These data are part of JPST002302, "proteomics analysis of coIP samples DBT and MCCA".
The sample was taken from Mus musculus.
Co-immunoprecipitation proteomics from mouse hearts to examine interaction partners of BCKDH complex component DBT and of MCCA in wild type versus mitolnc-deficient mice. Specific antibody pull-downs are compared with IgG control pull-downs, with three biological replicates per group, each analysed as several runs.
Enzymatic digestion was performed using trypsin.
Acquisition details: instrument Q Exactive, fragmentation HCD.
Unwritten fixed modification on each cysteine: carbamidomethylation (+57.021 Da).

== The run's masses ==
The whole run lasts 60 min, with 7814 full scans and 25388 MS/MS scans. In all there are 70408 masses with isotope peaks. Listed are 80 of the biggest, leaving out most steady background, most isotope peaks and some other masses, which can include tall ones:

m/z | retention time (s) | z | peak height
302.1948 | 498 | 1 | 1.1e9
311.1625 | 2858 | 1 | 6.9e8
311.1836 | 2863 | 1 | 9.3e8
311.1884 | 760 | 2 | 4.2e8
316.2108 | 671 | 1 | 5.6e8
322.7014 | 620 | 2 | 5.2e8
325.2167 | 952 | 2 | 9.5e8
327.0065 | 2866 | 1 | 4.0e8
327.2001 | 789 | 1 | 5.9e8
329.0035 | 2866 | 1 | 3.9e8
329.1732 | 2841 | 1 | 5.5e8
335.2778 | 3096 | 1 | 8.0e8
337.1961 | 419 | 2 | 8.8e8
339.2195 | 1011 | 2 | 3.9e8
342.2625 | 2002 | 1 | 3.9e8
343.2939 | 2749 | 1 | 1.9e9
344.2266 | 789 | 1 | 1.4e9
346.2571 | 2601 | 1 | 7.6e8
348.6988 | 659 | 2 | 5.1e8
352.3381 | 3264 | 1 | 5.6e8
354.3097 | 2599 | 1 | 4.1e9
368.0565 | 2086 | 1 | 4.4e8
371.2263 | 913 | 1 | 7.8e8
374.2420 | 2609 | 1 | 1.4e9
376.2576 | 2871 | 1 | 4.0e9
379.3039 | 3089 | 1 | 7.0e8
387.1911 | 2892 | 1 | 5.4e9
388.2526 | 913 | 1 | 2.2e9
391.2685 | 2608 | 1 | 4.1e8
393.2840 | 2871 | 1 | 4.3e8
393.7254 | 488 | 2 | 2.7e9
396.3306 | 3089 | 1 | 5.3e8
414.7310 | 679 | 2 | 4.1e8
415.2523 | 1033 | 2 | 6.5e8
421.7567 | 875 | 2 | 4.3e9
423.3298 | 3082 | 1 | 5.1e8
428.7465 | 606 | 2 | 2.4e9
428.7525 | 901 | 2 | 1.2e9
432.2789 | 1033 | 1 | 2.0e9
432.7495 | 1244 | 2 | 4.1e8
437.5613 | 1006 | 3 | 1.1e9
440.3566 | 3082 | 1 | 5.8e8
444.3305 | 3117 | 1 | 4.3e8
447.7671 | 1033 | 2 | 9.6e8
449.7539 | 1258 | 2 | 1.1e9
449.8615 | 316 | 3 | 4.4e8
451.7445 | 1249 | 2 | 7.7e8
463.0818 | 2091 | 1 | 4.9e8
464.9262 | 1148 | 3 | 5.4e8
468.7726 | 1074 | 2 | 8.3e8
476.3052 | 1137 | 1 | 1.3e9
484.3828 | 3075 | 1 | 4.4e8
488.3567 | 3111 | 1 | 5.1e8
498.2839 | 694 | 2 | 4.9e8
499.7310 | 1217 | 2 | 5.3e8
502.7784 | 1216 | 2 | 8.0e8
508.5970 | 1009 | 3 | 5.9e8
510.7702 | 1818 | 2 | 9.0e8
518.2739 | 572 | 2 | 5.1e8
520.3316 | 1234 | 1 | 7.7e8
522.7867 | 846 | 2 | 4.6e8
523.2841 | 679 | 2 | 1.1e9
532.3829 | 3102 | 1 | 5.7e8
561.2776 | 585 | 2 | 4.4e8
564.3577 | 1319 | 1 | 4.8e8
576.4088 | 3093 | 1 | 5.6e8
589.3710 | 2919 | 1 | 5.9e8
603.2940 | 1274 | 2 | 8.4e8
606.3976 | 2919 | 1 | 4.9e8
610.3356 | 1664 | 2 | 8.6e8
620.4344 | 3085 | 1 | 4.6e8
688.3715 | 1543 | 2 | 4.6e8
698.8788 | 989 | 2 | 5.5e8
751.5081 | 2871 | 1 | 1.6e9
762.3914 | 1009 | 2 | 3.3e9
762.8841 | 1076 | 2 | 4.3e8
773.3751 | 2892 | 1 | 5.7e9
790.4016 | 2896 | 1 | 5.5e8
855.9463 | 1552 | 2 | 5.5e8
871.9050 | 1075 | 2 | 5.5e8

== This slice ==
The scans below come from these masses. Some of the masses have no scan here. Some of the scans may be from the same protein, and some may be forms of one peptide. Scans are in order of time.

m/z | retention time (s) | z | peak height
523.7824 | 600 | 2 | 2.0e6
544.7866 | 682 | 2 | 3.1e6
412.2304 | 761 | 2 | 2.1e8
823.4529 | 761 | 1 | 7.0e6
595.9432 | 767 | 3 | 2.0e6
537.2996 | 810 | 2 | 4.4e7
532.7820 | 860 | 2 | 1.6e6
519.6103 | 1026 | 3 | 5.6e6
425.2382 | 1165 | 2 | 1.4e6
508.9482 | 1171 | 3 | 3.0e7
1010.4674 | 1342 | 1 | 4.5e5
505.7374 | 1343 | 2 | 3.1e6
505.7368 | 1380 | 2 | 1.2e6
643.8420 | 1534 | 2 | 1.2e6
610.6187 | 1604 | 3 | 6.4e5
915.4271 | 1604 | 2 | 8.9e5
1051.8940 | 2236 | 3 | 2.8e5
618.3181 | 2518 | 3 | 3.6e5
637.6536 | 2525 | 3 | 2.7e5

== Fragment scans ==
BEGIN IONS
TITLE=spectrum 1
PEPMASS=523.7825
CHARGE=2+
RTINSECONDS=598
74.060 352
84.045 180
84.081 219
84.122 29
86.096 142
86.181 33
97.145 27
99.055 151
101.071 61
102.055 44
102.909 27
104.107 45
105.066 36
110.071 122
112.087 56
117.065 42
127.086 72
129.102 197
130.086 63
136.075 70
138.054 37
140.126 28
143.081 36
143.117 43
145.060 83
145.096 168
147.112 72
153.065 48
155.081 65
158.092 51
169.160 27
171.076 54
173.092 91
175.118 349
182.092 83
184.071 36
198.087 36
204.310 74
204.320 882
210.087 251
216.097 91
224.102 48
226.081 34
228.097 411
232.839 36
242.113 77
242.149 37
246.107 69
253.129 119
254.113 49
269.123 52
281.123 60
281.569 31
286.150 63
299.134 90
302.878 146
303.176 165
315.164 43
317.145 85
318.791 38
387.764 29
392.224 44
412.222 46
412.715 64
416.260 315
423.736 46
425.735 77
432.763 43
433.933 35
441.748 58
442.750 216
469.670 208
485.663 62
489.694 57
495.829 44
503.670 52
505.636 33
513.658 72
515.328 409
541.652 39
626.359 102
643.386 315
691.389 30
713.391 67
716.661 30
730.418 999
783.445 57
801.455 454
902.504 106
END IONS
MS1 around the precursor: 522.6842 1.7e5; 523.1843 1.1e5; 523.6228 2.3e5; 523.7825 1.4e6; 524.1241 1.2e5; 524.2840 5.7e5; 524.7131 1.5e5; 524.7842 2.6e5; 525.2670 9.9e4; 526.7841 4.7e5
Fragment annotation: 74.06 -> immonium T | 84.05 -> immonium Q-NH3 | 86.10 -> immonium L/I | 101.07 -> immonium Q | 112.09 -> immonium R-NH3 | 117.07 -> a2 | 145.06 -> b2 | 145.10 -> internal TA-CO | 155.08 -> internal TA-H2O | 158.09 -> y1-NH3 | 173.09 -> internal TA | 175.12 -> y1 | 198.09 -> internal SQ-H2O | 216.10 -> internal SQ | 228.10 -> b3-H2O | 242.15 -> internal LQ | 246.11 -> b3 | 286.15 -> y2-NH3 | 299.13 -> b4-H2O | 303.18 -> y2 | 315.16 -> internal SQV | 317.15 -> b4 | 392.22 -> y7-H2O++ | 416.26 -> y3 | 442.75 -> y8-H2O++ | 515.33 -> y4 | 626.36 -> y5-NH3 | 643.39 -> y5 | 713.39 -> y6-NH3 | 730.42 -> y6 | 783.45 -> y7-H2O | 801.46 -> y7 | 902.50 -> y8
Peptide call: GSTASQVLQR
Reliability: 0.99
Source protein: Solute carrier family 25 member 3 (Slc25a3, Q8VEM8)

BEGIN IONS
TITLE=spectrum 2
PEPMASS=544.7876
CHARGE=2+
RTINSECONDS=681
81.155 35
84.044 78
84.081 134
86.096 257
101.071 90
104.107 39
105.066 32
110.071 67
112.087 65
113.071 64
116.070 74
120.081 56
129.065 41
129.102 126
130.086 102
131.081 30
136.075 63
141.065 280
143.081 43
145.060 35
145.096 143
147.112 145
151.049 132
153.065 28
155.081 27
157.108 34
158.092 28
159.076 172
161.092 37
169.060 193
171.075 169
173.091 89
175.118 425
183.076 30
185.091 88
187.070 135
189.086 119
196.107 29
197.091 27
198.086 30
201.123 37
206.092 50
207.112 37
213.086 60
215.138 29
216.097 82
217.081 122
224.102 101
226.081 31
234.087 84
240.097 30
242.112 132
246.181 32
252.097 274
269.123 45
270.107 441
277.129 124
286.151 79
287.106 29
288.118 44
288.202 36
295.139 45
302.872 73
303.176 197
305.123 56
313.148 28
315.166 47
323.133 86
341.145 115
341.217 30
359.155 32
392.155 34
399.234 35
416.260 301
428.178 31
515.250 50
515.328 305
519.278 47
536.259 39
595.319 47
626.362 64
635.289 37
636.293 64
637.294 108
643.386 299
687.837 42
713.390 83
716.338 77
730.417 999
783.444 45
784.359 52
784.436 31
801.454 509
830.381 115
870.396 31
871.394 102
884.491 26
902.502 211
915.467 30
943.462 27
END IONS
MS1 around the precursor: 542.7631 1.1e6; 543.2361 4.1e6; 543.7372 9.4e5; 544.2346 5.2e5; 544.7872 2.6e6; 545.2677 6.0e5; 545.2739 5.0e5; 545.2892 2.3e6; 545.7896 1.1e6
Relative to scan 1, the neutral mass is about 42.01 Da heavier. Recurring here: that scan's y1, y2, y3, y4, y5, y6, y7 and y8. Shifted by that mass: that scan's b2 to 187.07, b3 to 288.12, b4 to 359.16.
Fragment annotation: 84.04 -> immonium Q-NH3 | 86.10 -> immonium L/I | 101.07 -> immonium Q | 112.09 -> immonium R-NH3 | 145.10 -> internal TA-CO | 155.08 -> internal TA-H2O | 157.11 -> y1-H2O | 158.09 -> y1-NH3 | 159.08 -> a2 | 161.09 -> internal ST-CO | 169.06 -> b2-H2O | 171.08 -> internal ST-H2O | 173.09 -> internal TA | 175.12 -> y1 | 187.07 -> b2 | 189.09 -> internal ST | 198.09 -> internal SQ-H2O | 216.10 -> internal SQ | 270.11 -> b3-H2O | 286.15 -> y2-NH3 | 288.12 -> b3 | 303.18 -> y2 | 315.17 -> internal SQV | 341.15 -> b4-H2O | 341.22 -> internal QVL | 359.16 -> b4 | 399.23 -> y3-NH3 | 416.26 -> y3 | 428.18 -> b5-H2O | 515.33 -> y4 | 626.36 -> y5-NH3 | 643.39 -> y5 | 713.39 -> y6-NH3 | 730.42 -> y6 | 783.44 -> y7-H2O | 801.45 -> y7 | 884.49 -> y8-H2O | 902.50 -> y8
Peptide call: [Acetyl]-GSTASQVLQR
Reliability: 0.85
Source protein: Solute carrier family 25 member 3 (Slc25a3, Q8VEM8)

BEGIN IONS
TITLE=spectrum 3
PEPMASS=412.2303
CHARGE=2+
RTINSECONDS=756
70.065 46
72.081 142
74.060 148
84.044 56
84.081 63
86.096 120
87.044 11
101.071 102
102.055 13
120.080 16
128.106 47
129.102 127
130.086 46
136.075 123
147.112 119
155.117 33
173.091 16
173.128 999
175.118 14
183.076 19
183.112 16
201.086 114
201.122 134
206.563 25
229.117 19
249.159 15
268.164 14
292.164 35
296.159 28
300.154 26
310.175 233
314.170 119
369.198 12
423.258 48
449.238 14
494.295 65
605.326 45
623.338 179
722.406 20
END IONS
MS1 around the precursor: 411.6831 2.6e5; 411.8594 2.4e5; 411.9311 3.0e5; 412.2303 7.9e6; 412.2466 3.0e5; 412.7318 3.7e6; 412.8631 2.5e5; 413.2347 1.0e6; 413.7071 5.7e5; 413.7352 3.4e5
Fragment annotation: 72.08 -> immonium V | 74.06 -> a1 | 84.04 -> immonium E-H2O | 84.08 -> immonium K-NH3 | 86.10 -> immonium L/I | 102.06 -> immonium E | 129.10 -> y1-H2O | 130.09 -> y1-NH3 | 136.08 -> immonium Y | 147.11 -> y1 | 173.09 -> internal EA-CO | 173.13 -> a2 | 183.08 -> internal EA-H2O | 183.11 -> b2-H2O | 201.09 -> internal EA | 201.12 -> b2 | 229.12 -> internal VE | 292.16 -> y2-H2O | 296.16 -> internal EAL-H2O | 300.15 -> internal VEA | 310.18 -> y2 | 314.17 -> internal EAL | 423.26 -> y3 | 494.30 -> y4 | 605.33 -> y5-H2O | 623.34 -> y5 | 722.41 -> y6
Peptide call: TVEALYK
Reliability: 0.99
Source protein: Solute carrier family 25 member 3 (Slc25a3, Q8VEM8)

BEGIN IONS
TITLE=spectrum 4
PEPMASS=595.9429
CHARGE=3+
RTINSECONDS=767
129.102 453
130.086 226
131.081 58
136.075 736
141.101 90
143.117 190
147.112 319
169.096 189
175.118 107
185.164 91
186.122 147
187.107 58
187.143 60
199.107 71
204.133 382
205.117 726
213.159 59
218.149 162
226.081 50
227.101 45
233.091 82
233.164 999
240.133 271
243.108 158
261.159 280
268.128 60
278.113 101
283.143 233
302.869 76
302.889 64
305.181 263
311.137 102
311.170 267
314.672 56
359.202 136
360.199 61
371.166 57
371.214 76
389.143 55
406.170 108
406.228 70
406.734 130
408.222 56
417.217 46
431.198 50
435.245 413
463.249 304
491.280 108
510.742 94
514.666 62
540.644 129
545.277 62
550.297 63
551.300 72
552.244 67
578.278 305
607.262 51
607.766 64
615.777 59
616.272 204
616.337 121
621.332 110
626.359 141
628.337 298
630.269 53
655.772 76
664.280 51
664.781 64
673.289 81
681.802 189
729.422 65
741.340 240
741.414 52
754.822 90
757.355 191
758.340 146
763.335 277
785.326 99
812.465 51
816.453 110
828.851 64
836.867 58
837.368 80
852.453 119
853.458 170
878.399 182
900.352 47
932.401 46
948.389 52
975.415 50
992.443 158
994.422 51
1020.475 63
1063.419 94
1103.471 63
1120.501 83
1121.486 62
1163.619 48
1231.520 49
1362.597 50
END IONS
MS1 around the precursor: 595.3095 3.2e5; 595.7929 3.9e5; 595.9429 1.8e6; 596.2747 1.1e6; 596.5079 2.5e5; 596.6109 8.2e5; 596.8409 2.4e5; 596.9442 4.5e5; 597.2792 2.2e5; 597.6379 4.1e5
Fragment annotation: no assignments
Peptide call: unidentified

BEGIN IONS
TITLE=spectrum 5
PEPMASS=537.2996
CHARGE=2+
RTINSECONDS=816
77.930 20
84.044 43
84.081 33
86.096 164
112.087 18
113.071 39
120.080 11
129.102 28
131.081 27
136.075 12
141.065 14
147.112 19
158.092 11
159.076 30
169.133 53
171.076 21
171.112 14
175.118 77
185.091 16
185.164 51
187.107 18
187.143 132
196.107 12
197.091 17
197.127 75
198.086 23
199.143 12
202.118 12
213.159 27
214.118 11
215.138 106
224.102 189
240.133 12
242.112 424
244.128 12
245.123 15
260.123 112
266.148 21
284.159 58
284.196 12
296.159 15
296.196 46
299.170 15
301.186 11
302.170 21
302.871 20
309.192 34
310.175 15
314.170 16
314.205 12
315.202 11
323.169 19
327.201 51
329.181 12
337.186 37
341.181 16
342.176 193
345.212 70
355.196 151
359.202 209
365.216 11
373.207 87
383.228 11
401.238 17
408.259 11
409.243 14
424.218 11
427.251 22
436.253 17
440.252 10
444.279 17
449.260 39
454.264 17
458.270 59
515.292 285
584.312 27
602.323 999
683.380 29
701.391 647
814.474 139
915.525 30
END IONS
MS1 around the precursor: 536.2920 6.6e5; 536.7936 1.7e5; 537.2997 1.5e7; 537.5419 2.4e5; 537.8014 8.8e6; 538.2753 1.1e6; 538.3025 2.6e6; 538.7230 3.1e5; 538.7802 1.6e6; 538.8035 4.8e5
Fragment annotation: 86.10 -> immonium L/I | 112.09 -> immonium R-NH3 | 131.08 -> a2 | 141.07 -> b2-H2O | 158.09 -> y1-NH3 | 159.08 -> b2 | 169.13 -> internal VP-CO | 175.12 -> y1 | 185.09 -> internal PS | 185.16 -> internal LV-CO | 187.11 -> internal VS | 187.14 -> internal TL-CO | 197.13 -> internal VP | 213.16 -> internal LV | 215.14 -> internal TL | 242.11 -> b3-H2O | 244.13 -> internal VSG | 245.12 -> y2-NH3 | 260.12 -> b3 | 266.15 -> internal VPS-H2O | 284.16 -> internal VPS | 296.20 -> internal TLV-H2O | 302.17 -> internal STL | 314.21 -> internal TLV | 341.18 -> internal SGVP | 342.18 -> y3-NH3 | 345.21 -> a4 | 355.20 -> b4-H2O | 359.20 -> y3 | 373.21 -> b4 | 401.24 -> internal STLV | 449.26 -> y9-H2O++ | 454.26 -> b5-H2O | 458.27 -> y4 | 515.29 -> y5 | 584.31 -> y6-H2O | 602.32 -> y6 | 683.38 -> y7-H2O | 701.39 -> y7 | 814.47 -> y8 | 915.53 -> y9
Peptide call: ASTLVSGVPSR
Reliability: 0.75

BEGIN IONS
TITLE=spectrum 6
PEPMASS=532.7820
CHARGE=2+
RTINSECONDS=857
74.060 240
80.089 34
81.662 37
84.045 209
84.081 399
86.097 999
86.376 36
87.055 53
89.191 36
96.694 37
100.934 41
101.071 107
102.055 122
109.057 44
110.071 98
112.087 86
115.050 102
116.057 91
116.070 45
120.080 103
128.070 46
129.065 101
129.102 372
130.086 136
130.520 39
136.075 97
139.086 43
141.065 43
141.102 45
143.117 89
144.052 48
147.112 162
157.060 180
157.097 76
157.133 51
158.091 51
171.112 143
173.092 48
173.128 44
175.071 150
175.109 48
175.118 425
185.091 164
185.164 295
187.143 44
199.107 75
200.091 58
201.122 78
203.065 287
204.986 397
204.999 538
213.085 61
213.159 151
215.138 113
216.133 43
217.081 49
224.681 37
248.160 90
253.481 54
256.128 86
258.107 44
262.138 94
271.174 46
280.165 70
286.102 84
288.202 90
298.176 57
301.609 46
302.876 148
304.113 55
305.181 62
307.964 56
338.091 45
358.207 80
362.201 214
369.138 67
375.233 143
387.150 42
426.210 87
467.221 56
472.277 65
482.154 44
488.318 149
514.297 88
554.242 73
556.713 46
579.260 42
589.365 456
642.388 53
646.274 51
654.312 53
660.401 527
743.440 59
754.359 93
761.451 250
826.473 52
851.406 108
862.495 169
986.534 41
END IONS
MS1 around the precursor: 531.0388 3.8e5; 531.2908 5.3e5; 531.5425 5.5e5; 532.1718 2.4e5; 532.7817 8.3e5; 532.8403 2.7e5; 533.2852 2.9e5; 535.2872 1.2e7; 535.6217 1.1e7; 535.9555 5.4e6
Fragment annotation: 74.06 -> immonium T | 84.08 -> immonium K-NH3 | 86.10 -> immonium L/I | 129.10 -> y1-H2O | 130.09 -> y1-NH3 | 147.11 -> y1 | 175.07 -> a2 | 203.07 -> b2 | 248.16 -> y2 | 286.10 -> b3-H2O | 304.11 -> b3 | 305.18 -> y3 | 362.20 -> y4 | 387.15 -> b4-H2O | 642.39 -> y7-H2O | 660.40 -> y7 | 743.44 -> y8-H2O | 761.45 -> y8 | 862.50 -> y9
Peptide call: DSTTLGKGGTK
Reliability: 0.99
Source protein: Transcription factor Sp7 (Sp7, Q8VI67)

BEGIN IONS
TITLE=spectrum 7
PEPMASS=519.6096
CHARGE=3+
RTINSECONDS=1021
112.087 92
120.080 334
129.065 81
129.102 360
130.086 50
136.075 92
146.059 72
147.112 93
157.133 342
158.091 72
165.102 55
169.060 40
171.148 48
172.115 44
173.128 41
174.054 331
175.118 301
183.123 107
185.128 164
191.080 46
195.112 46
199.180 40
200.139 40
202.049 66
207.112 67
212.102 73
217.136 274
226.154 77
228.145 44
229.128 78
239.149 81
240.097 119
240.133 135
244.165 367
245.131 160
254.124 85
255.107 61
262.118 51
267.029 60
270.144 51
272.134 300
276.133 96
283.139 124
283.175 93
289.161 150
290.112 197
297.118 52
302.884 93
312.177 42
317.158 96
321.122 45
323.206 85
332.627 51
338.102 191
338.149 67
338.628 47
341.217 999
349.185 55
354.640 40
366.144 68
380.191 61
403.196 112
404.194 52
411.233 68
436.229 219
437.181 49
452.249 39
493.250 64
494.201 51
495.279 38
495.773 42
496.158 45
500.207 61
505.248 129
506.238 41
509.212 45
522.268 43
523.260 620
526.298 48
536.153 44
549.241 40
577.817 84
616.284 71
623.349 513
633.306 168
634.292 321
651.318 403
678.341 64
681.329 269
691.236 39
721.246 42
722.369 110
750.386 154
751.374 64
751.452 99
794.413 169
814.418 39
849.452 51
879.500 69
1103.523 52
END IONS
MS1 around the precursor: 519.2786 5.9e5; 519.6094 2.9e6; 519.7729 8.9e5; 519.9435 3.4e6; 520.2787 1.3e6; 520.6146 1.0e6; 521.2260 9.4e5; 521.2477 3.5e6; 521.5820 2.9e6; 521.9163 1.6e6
Fragment annotation: 120.08 -> immonium F | 129.10 -> y1-H2O | 130.09 -> y1-NH3 | 147.11 -> y1 | 157.13 -> a2 | 185.13 -> b2 | 226.15 -> y2-H2O | 244.17 -> y2 | 283.14 -> internal PGQ | 283.18 -> internal KPG | 312.18 -> y6++ | 323.21 -> y3-H2O | 341.22 -> y3 | 380.19 -> internal PGQP | 403.20 -> b3 | 404.19 -> internal FQQ | 411.23 -> internal QKPG | 437.18 -> internal AW[Dioxidation]F | 452.25 -> y4-NH3 | 494.20 -> internal W[Dioxidation]FQ | 495.77 -> y9-NH3++ | 526.30 -> y5 | 577.82 -> y10++ | 623.35 -> y6 | 678.34 -> y11-NH3++ | 722.37 -> y12++ | 879.50 -> y8
Peptide call: LAW[Dioxidation]FQQKPGQPPK
Reliability: 0.90

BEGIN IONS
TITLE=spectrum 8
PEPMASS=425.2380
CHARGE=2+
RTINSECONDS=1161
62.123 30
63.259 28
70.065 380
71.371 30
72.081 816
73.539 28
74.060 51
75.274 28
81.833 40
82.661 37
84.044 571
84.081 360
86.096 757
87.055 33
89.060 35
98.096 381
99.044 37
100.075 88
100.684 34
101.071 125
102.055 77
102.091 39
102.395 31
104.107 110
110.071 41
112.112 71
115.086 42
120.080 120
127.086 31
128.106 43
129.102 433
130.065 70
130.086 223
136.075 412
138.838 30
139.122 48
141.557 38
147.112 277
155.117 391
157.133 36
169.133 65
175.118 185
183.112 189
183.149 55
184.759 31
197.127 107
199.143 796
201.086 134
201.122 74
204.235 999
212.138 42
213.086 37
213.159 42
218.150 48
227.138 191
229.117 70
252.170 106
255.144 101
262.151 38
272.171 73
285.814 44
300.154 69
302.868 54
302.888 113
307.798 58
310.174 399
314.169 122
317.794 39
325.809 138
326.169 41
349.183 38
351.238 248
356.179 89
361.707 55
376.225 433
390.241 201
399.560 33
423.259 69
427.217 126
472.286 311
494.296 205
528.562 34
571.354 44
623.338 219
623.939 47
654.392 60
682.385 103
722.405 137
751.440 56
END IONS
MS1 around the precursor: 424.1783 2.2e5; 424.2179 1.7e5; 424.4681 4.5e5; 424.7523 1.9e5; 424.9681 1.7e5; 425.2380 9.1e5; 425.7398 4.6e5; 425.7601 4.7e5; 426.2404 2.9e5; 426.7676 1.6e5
Relative to scan 3, this peptide measures about 26.02 Da heavier. The peaks in common include scan 3's y1, y2, y3, y4, y5 and y6. Shifted by that mass: that scan's b2 to 227.14.
Fragment annotation: 72.08 -> immonium V | 74.06 -> immonium T | 84.04 -> immonium E-H2O | 84.08 -> immonium K-NH3 | 86.10 -> immonium L/I | 100.08 -> a1 | 102.06 -> immonium E | 129.10 -> y1-H2O | 130.09 -> y1-NH3 | 136.08 -> immonium Y | 147.11 -> y1 | 199.14 -> a2 | 227.14 -> b2 | 300.15 -> internal VEA | 310.17 -> y2 | 314.17 -> internal EAL | 356.18 -> b3 | 361.71 -> y6++ | 423.26 -> y3 | 427.22 -> b4 | 494.30 -> y4 | 623.34 -> y5 | 722.41 -> y6
Peptide call: [Delta:H(2)C(2)]-TVEALYK
Reliability: 0.85
Source protein: Solute carrier family 25 member 3 (Slc25a3, Q8VEM8)

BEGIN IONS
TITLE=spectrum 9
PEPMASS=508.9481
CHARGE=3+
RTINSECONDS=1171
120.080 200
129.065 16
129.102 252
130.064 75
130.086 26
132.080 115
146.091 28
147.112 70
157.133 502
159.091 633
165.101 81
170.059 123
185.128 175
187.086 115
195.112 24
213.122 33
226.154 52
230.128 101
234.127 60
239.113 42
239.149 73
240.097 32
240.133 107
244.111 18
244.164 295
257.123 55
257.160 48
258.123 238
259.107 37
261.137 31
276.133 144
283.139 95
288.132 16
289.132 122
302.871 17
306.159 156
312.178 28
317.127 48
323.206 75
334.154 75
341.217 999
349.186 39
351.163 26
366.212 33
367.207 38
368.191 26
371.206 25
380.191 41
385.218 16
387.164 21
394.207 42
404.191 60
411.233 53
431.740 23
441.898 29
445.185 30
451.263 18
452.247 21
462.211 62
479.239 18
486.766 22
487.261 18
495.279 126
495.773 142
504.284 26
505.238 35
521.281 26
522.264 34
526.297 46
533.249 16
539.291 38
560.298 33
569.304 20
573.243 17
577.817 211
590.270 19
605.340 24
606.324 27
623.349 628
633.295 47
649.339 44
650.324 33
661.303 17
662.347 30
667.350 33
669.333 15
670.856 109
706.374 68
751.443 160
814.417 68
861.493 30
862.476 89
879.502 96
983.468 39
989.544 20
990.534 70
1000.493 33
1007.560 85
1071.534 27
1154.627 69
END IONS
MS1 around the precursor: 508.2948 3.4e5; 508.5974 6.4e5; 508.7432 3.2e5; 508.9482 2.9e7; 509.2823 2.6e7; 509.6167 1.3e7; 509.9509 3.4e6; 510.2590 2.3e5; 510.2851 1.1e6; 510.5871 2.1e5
Relative to scan 7, the neutral mass is about 31.98 Da lighter. The peaks in common include scan 7's y1, y2, y3, y5, y6, y6++, y8 and y10++. Shifted by that mass, divided by the ion's charge: that scan's b3 to 371.21, y12++ to 706.37.
Fragment annotation: 120.08 -> immonium F | 129.10 -> y1-H2O | 130.09 -> y1-NH3 | 147.11 -> y1 | 157.13 -> a2 | 159.09 -> immonium W | 185.13 -> b2 | 195.11 -> internal PP | 226.15 -> y2-H2O | 230.13 -> internal AW-CO | 244.16 -> y2 | 257.12 -> internal QQ | 257.16 -> internal QK | 258.12 -> internal AW | 276.13 -> internal FQ | 283.14 -> internal PGQ | 306.16 -> internal WF-CO | 312.18 -> y6++ | 323.21 -> y3-H2O | 334.15 -> internal WF | 341.22 -> y3 | 371.21 -> b3 | 380.19 -> internal PGQP | 385.22 -> internal QQK | 404.19 -> internal FQQ | 411.23 -> internal QKPG | 431.74 -> y8-NH3++ | 451.26 -> y4-H2O | 452.25 -> y4-NH3 | 462.21 -> internal WFQ | 495.77 -> y9-NH3++ | 504.28 -> y9++ | 526.30 -> y5 | 533.25 -> internal AWFQ | 569.30 -> y10-NH3++ | 577.82 -> y10++ | 590.27 -> internal WFQQ | 606.32 -> y6-NH3 | 623.35 -> y6 | 662.35 -> y11-NH3++ | 670.86 -> y11++ | 706.37 -> y12++ | 751.44 -> y7 | 862.48 -> y8-NH3 | 879.50 -> y8 | 990.53 -> y9-NH3 | 1007.56 -> y9 | 1154.63 -> y10
Peptide call: LAWFQQKPGQPPK
Reliability: 0.99

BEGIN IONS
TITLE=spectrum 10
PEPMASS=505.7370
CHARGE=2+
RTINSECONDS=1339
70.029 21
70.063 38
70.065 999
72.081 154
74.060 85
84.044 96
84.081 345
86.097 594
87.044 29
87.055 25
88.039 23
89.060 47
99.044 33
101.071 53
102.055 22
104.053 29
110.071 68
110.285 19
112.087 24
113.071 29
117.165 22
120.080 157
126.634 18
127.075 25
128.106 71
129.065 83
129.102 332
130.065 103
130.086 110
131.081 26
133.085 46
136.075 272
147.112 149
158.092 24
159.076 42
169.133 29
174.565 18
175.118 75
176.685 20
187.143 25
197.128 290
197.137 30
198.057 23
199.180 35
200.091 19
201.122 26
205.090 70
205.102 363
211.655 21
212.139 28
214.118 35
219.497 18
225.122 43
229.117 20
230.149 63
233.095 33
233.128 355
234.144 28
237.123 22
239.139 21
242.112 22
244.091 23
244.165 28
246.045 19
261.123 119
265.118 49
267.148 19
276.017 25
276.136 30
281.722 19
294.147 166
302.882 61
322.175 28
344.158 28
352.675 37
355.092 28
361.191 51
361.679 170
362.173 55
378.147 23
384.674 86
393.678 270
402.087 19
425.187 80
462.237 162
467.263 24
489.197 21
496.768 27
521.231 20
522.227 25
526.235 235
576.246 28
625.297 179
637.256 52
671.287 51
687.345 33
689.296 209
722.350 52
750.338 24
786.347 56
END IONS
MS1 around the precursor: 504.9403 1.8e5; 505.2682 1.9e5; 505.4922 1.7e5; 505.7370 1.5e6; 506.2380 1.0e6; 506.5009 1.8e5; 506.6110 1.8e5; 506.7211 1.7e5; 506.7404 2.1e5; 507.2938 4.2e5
Fragment annotation: 70.07 -> immonium P | 74.06 -> immonium T | 84.04 -> a1 | 84.08 -> immonium K-NH3 | 86.10 -> immonium L/I | 101.07 -> immonium Q | 104.05 -> immonium M | 129.10 -> y1-H2O | 130.09 -> y1-NH3 | 136.08 -> immonium Y | 147.11 -> y1 | 197.13 -> a2 | 205.10 -> internal TM-CO | 225.12 -> b2 | 230.15 -> y2-CH4SO | 233.10 -> internal TM | 233.13 -> internal PY-CO | 237.12 -> internal YT-CO | 261.12 -> internal PY | 265.12 -> internal YT | 276.14 -> y2-H2O | 294.15 -> y2 | 322.18 -> b3 | 361.19 -> y3-CH4SO | 361.68 -> y6-CH4SO++ | 384.67 -> y6-H2O++ | 393.68 -> y6++ | 425.19 -> y3 | 462.24 -> y4-CH4SO | 526.24 -> y4 | 625.30 -> y5-CH4SO | 671.29 -> y5-H2O | 689.30 -> y5 | 722.35 -> y6-CH4SO | 786.35 -> y6
Peptide call: [Gln->pyro-Glu]-QIPYTMM[Oxidation]K
Reliability: 0.99
Source protein: Solute carrier family 25 member 3 (Slc25a3, Q8VEM8)

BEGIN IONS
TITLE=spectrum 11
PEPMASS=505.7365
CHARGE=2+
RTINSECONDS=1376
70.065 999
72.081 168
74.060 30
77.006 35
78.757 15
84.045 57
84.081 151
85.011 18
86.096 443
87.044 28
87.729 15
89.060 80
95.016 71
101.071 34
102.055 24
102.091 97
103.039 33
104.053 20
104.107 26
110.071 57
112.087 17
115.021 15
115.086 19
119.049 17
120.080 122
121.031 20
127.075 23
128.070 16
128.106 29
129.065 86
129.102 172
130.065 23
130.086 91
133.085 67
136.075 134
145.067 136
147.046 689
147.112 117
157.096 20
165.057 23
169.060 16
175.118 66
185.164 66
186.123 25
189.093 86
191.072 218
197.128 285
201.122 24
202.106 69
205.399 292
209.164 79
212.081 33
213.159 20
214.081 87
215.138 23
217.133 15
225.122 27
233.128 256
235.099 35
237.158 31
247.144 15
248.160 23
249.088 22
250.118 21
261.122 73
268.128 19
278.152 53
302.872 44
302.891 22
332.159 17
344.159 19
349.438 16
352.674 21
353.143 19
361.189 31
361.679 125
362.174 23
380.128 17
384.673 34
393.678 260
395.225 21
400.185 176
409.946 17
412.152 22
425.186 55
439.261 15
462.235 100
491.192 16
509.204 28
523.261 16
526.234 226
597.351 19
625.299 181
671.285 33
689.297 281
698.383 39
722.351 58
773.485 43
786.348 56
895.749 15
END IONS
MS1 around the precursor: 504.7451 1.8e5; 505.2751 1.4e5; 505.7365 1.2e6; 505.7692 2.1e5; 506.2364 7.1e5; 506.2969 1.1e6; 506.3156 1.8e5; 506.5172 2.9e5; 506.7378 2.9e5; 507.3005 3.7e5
The same precursor as scan 10. A modification may sit on another residue here, which would move the fragments between the two sites. The peaks in common include that scan's b2, y1, y3, y4, y5, y6 and y6++.
Fragment annotation: 70.07 -> immonium P | 74.06 -> immonium T | 84.05 -> a1 | 84.08 -> immonium K-NH3 | 86.10 -> immonium L/I | 101.07 -> immonium Q | 104.05 -> immonium M | 129.10 -> y1-H2O | 130.09 -> y1-NH3 | 136.08 -> immonium Y | 147.11 -> y1 | 197.13 -> a2 | 225.12 -> b2 | 278.15 -> y2 | 361.19 -> y3-CH4SO | 361.68 -> y6-CH4SO++ | 380.13 -> internal TM[Oxidation]M | 384.67 -> y6-H2O++ | 393.68 -> y6++ | 412.15 -> internal YTM[Oxidation] | 425.19 -> y3 | 462.24 -> y4-CH4SO | 509.20 -> y4-NH3 | 526.23 -> y4 | 625.30 -> y5-CH4SO | 671.29 -> y5-H2O | 689.30 -> y5 | 722.35 -> y6-CH4SO | 786.35 -> y6
Peptide call: [Gln->pyro-Glu]-QIPYTM[Oxidation]MK
Reliability: 0.98
Source protein: Solute carrier family 25 member 3 (Slc25a3, Q8VEM8)

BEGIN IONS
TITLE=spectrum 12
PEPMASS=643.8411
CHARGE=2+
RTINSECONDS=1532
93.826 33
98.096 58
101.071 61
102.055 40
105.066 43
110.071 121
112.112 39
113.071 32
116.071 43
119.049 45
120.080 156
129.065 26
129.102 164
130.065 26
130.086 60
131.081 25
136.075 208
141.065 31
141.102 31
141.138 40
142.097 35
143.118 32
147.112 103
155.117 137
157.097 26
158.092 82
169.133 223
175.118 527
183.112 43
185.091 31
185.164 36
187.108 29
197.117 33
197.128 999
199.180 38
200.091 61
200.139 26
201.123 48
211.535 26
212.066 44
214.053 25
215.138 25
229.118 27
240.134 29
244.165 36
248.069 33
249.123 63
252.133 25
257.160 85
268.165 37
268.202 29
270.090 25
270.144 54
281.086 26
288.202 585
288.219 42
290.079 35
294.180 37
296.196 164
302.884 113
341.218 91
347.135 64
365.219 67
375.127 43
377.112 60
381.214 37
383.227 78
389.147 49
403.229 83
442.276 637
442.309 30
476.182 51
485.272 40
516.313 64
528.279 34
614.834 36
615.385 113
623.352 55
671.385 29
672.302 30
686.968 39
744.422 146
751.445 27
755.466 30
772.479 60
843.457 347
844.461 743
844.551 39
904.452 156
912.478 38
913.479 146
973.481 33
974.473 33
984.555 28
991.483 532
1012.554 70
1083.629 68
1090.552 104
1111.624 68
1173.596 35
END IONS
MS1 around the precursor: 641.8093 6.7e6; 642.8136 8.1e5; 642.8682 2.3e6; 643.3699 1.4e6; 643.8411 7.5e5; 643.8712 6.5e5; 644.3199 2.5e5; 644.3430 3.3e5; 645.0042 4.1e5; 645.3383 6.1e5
Fragment annotation: 102.06 -> immonium E | 112.11 -> a1 | 129.10 -> internal GV-CO | 157.10 -> internal GV | 158.09 -> y1-NH3 | 169.13 -> a2 | 175.12 -> y1 | 187.11 -> internal VS | 197.13 -> b2 | 201.12 -> internal EV-CO | 229.12 -> internal EV | 248.07 -> internal SC | 268.20 -> a3 | 288.20 -> y2 | 290.08 -> internal CE | 296.20 -> b3 | 347.14 -> internal VSC | 365.22 -> b4-H2O | 377.11 -> internal SCE | 383.23 -> b4 | 389.15 -> internal CEV | 403.23 -> y3 | 476.18 -> internal VSCE | 516.31 -> y4 | 615.39 -> y5 | 672.30 -> b6 | 744.42 -> y6 | 904.45 -> y7 | 973.48 -> y8-H2O | 991.48 -> y8 | 1090.55 -> y9
Peptide call: [Delta:H(2)C(2)]-LGVSCEVIDLR
Reliability: 0.80
Source protein: 2-oxoisovalerate dehydrogenase subunit beta, mitochondrial (Bckdhb, Q6P3A8), if the peptide is right

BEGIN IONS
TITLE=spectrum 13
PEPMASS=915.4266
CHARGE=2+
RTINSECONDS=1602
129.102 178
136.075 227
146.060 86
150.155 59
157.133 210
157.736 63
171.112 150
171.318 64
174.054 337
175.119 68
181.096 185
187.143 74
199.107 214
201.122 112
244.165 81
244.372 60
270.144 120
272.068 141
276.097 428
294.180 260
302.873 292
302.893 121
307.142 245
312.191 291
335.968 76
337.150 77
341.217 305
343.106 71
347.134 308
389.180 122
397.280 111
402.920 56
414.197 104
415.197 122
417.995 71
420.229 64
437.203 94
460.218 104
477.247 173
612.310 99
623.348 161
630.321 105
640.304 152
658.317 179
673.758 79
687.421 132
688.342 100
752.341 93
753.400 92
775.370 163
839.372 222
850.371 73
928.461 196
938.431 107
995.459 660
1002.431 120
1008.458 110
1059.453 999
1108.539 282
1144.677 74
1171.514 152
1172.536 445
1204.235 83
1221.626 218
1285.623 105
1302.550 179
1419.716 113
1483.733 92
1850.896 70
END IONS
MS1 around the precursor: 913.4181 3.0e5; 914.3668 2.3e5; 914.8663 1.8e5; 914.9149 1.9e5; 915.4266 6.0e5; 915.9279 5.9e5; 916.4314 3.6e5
Fragment annotation: 129.10 -> y1-H2O | 136.08 -> immonium Y | 270.14 -> internal APT | 276.10 -> b2 | 294.18 -> internal PTL-H2O | 307.14 -> y2 | 312.19 -> internal PTL | 347.13 -> b3 | 420.23 -> y3 | 460.22 -> y4-NH3 | 477.25 -> y4 | 630.32 -> a6 | 640.30 -> b6-H2O | 658.32 -> b6 | 688.34 -> y6-CH4SO | 752.34 -> y6 | 775.37 -> y7-CH4SO | 839.37 -> y7 | 938.43 -> y8-CH4SO | 995.46 -> y9-CH4SO | 1002.43 -> y8 | 1059.45 -> y9 | 1108.54 -> y10-CH4SO | 1172.54 -> y10 | 1221.63 -> y11-CH4SO | 1285.62 -> y11 | 1419.72 -> y13-CH4SO | 1483.73 -> y13
Peptide call: GW[Dioxidation]APTLIGYSM[Oxidation]QGLCK
Reliability: 0.90
Source protein: Solute carrier family 25 member 3 (Slc25a3, Q8VEM8)

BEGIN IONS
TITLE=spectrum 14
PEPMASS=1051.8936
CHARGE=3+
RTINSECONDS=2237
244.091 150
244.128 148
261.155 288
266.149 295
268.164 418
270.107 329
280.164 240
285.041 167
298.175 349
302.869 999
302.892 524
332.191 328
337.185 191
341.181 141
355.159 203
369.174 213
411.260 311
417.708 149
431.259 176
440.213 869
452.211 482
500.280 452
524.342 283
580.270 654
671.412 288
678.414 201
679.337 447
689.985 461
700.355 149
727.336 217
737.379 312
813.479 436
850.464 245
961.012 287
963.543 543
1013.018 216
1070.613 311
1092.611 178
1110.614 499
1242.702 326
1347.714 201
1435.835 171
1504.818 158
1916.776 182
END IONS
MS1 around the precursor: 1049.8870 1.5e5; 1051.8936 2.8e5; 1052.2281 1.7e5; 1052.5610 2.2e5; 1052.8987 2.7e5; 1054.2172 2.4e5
Fragment annotation: 500.28 -> b5 | 813.48 -> b8 | 1013.02 -> y17++ | 1092.61 -> y10 | 1110.61 -> b10-NH3 | 1504.82 -> b13
Peptide call: GITIDISLWKFETTKYYITIIDAPGHR selected as M+2
Reliability: 0.45
Source protein: Elongation factor 1-alpha 2 (Eef1a2, P62631), if the peptide is right

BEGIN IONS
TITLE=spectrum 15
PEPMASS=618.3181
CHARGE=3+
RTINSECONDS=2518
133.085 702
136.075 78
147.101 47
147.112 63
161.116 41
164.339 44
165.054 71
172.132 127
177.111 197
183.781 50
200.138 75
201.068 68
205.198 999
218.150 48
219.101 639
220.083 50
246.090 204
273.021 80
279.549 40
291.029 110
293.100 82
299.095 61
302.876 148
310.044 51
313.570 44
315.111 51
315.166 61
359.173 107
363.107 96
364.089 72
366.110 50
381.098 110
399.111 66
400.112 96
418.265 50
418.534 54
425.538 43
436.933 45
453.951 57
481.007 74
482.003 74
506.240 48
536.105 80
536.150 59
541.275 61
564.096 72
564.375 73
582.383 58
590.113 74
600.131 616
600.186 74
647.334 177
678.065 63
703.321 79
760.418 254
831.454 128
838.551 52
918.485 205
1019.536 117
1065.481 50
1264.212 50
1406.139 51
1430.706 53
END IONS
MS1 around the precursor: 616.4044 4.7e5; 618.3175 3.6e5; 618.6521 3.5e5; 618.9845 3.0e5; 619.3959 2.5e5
Fragment annotation: 147.11 -> y1 | 200.14 -> y2-H2O | 218.15 -> y2 | 246.09 -> b2 | 315.17 -> y6-H2O++ | 359.17 -> b3 | 418.27 -> y4 | 506.24 -> b4 | 647.33 -> y6 | 703.32 -> b6-H2O | 760.42 -> y7 | 831.45 -> y8 | 918.49 -> y9 | 1019.54 -> y10
Peptide call: MNLFQSITSALDNSLAK
Reliability: 0.99
Source protein: 2-oxoisovalerate dehydrogenase subunit beta, mitochondrial (Bckdhb, Q6P3A8)

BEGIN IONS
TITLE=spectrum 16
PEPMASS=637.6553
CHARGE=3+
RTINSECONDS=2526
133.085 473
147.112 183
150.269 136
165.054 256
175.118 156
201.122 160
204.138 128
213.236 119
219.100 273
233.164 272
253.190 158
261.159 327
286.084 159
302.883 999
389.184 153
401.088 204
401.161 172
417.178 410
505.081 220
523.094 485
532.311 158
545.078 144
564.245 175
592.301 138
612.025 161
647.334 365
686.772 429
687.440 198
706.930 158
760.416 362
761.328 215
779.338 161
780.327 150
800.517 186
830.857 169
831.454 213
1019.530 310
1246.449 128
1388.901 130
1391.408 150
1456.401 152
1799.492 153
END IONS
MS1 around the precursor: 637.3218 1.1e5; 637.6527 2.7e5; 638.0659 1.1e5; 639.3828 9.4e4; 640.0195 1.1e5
Compared with scan 15, this peptide measures about 58.01 Da heavier. Recurring here: scan 15's y1, y6, y7, y8 and y10. Moved by the same mass: that scan's b3 to 417.18, b4 to 564.25.
Fragment annotation: 147.11 -> y1 | 201.12 -> y2-NH3 | 286.08 -> b2-H2O | 389.18 -> a3 | 417.18 -> b3 | 532.31 -> y5 | 564.25 -> b4 | 647.33 -> y6 | 760.42 -> y7 | 761.33 -> b6-H2O | 779.34 -> b6 | 831.45 -> y8 | 1019.53 -> y10
Peptide call: [Acetyl]-M[Oxidation]NLFQSITSALDNSLAK
Reliability: 0.90
Source protein: 2-oxoisovalerate dehydrogenase subunit beta, mitochondrial (Bckdhb, Q6P3A8)

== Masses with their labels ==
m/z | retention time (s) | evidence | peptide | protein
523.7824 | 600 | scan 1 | GSTASQVLQR | Slc25a3
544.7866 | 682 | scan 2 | [Acetyl]-GSTASQVLQR | Slc25a3
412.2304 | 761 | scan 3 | TVEALYK | Slc25a3
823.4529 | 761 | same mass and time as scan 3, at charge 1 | TVEALYK | Slc25a3
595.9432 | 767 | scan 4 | not assigned | -
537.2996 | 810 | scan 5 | ASTLVSGVPSR (uncertain) | -
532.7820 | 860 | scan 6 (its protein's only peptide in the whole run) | DSTTLGKGGTK | Sp7 (rests on one peptide)
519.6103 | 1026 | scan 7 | LAW[Dioxidation]FQQKPGQPPK | -
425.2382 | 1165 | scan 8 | [Delta:H(2)C(2)]-TVEALYK | Slc25a3
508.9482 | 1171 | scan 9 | LAWFQQKPGQPPK | -
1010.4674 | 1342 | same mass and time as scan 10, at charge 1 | [Gln->pyro-Glu]-QIPYTMM[Oxidation]K | Slc25a3
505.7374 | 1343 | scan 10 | [Gln->pyro-Glu]-QIPYTMM[Oxidation]K | Slc25a3
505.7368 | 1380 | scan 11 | [Gln->pyro-Glu]-QIPYTM[Oxidation]MK | Slc25a3
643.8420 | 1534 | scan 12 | [Delta:H(2)C(2)]-LGVSCEVIDLR (uncertain) | Bckdhb, if the peptide is right
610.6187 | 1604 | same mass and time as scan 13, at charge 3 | GW[Dioxidation]APTLIGYSM[Oxidation]QGLCK | Slc25a3
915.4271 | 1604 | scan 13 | GW[Dioxidation]APTLIGYSM[Oxidation]QGLCK | Slc25a3
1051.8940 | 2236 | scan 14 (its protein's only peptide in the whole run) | GITIDISLWKFETTKYYITIIDAPGHR selected as M+2 (only a guess) | Eef1a2, if the peptide is right (rests on one peptide)
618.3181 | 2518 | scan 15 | MNLFQSITSALDNSLAK | Bckdhb
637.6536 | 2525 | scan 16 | [Acetyl]-M[Oxidation]NLFQSITSALDNSLAK | Bckdhb

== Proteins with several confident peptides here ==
- Scans 1, 2, 3, 8, 10, 11 and 13: 4 peptides of Solute carrier family 25 member 3 (Slc25a3, Q8VEM8). These scans cover residues 117-132, 222-229, 236-242 and 291-300 of its 357 residues.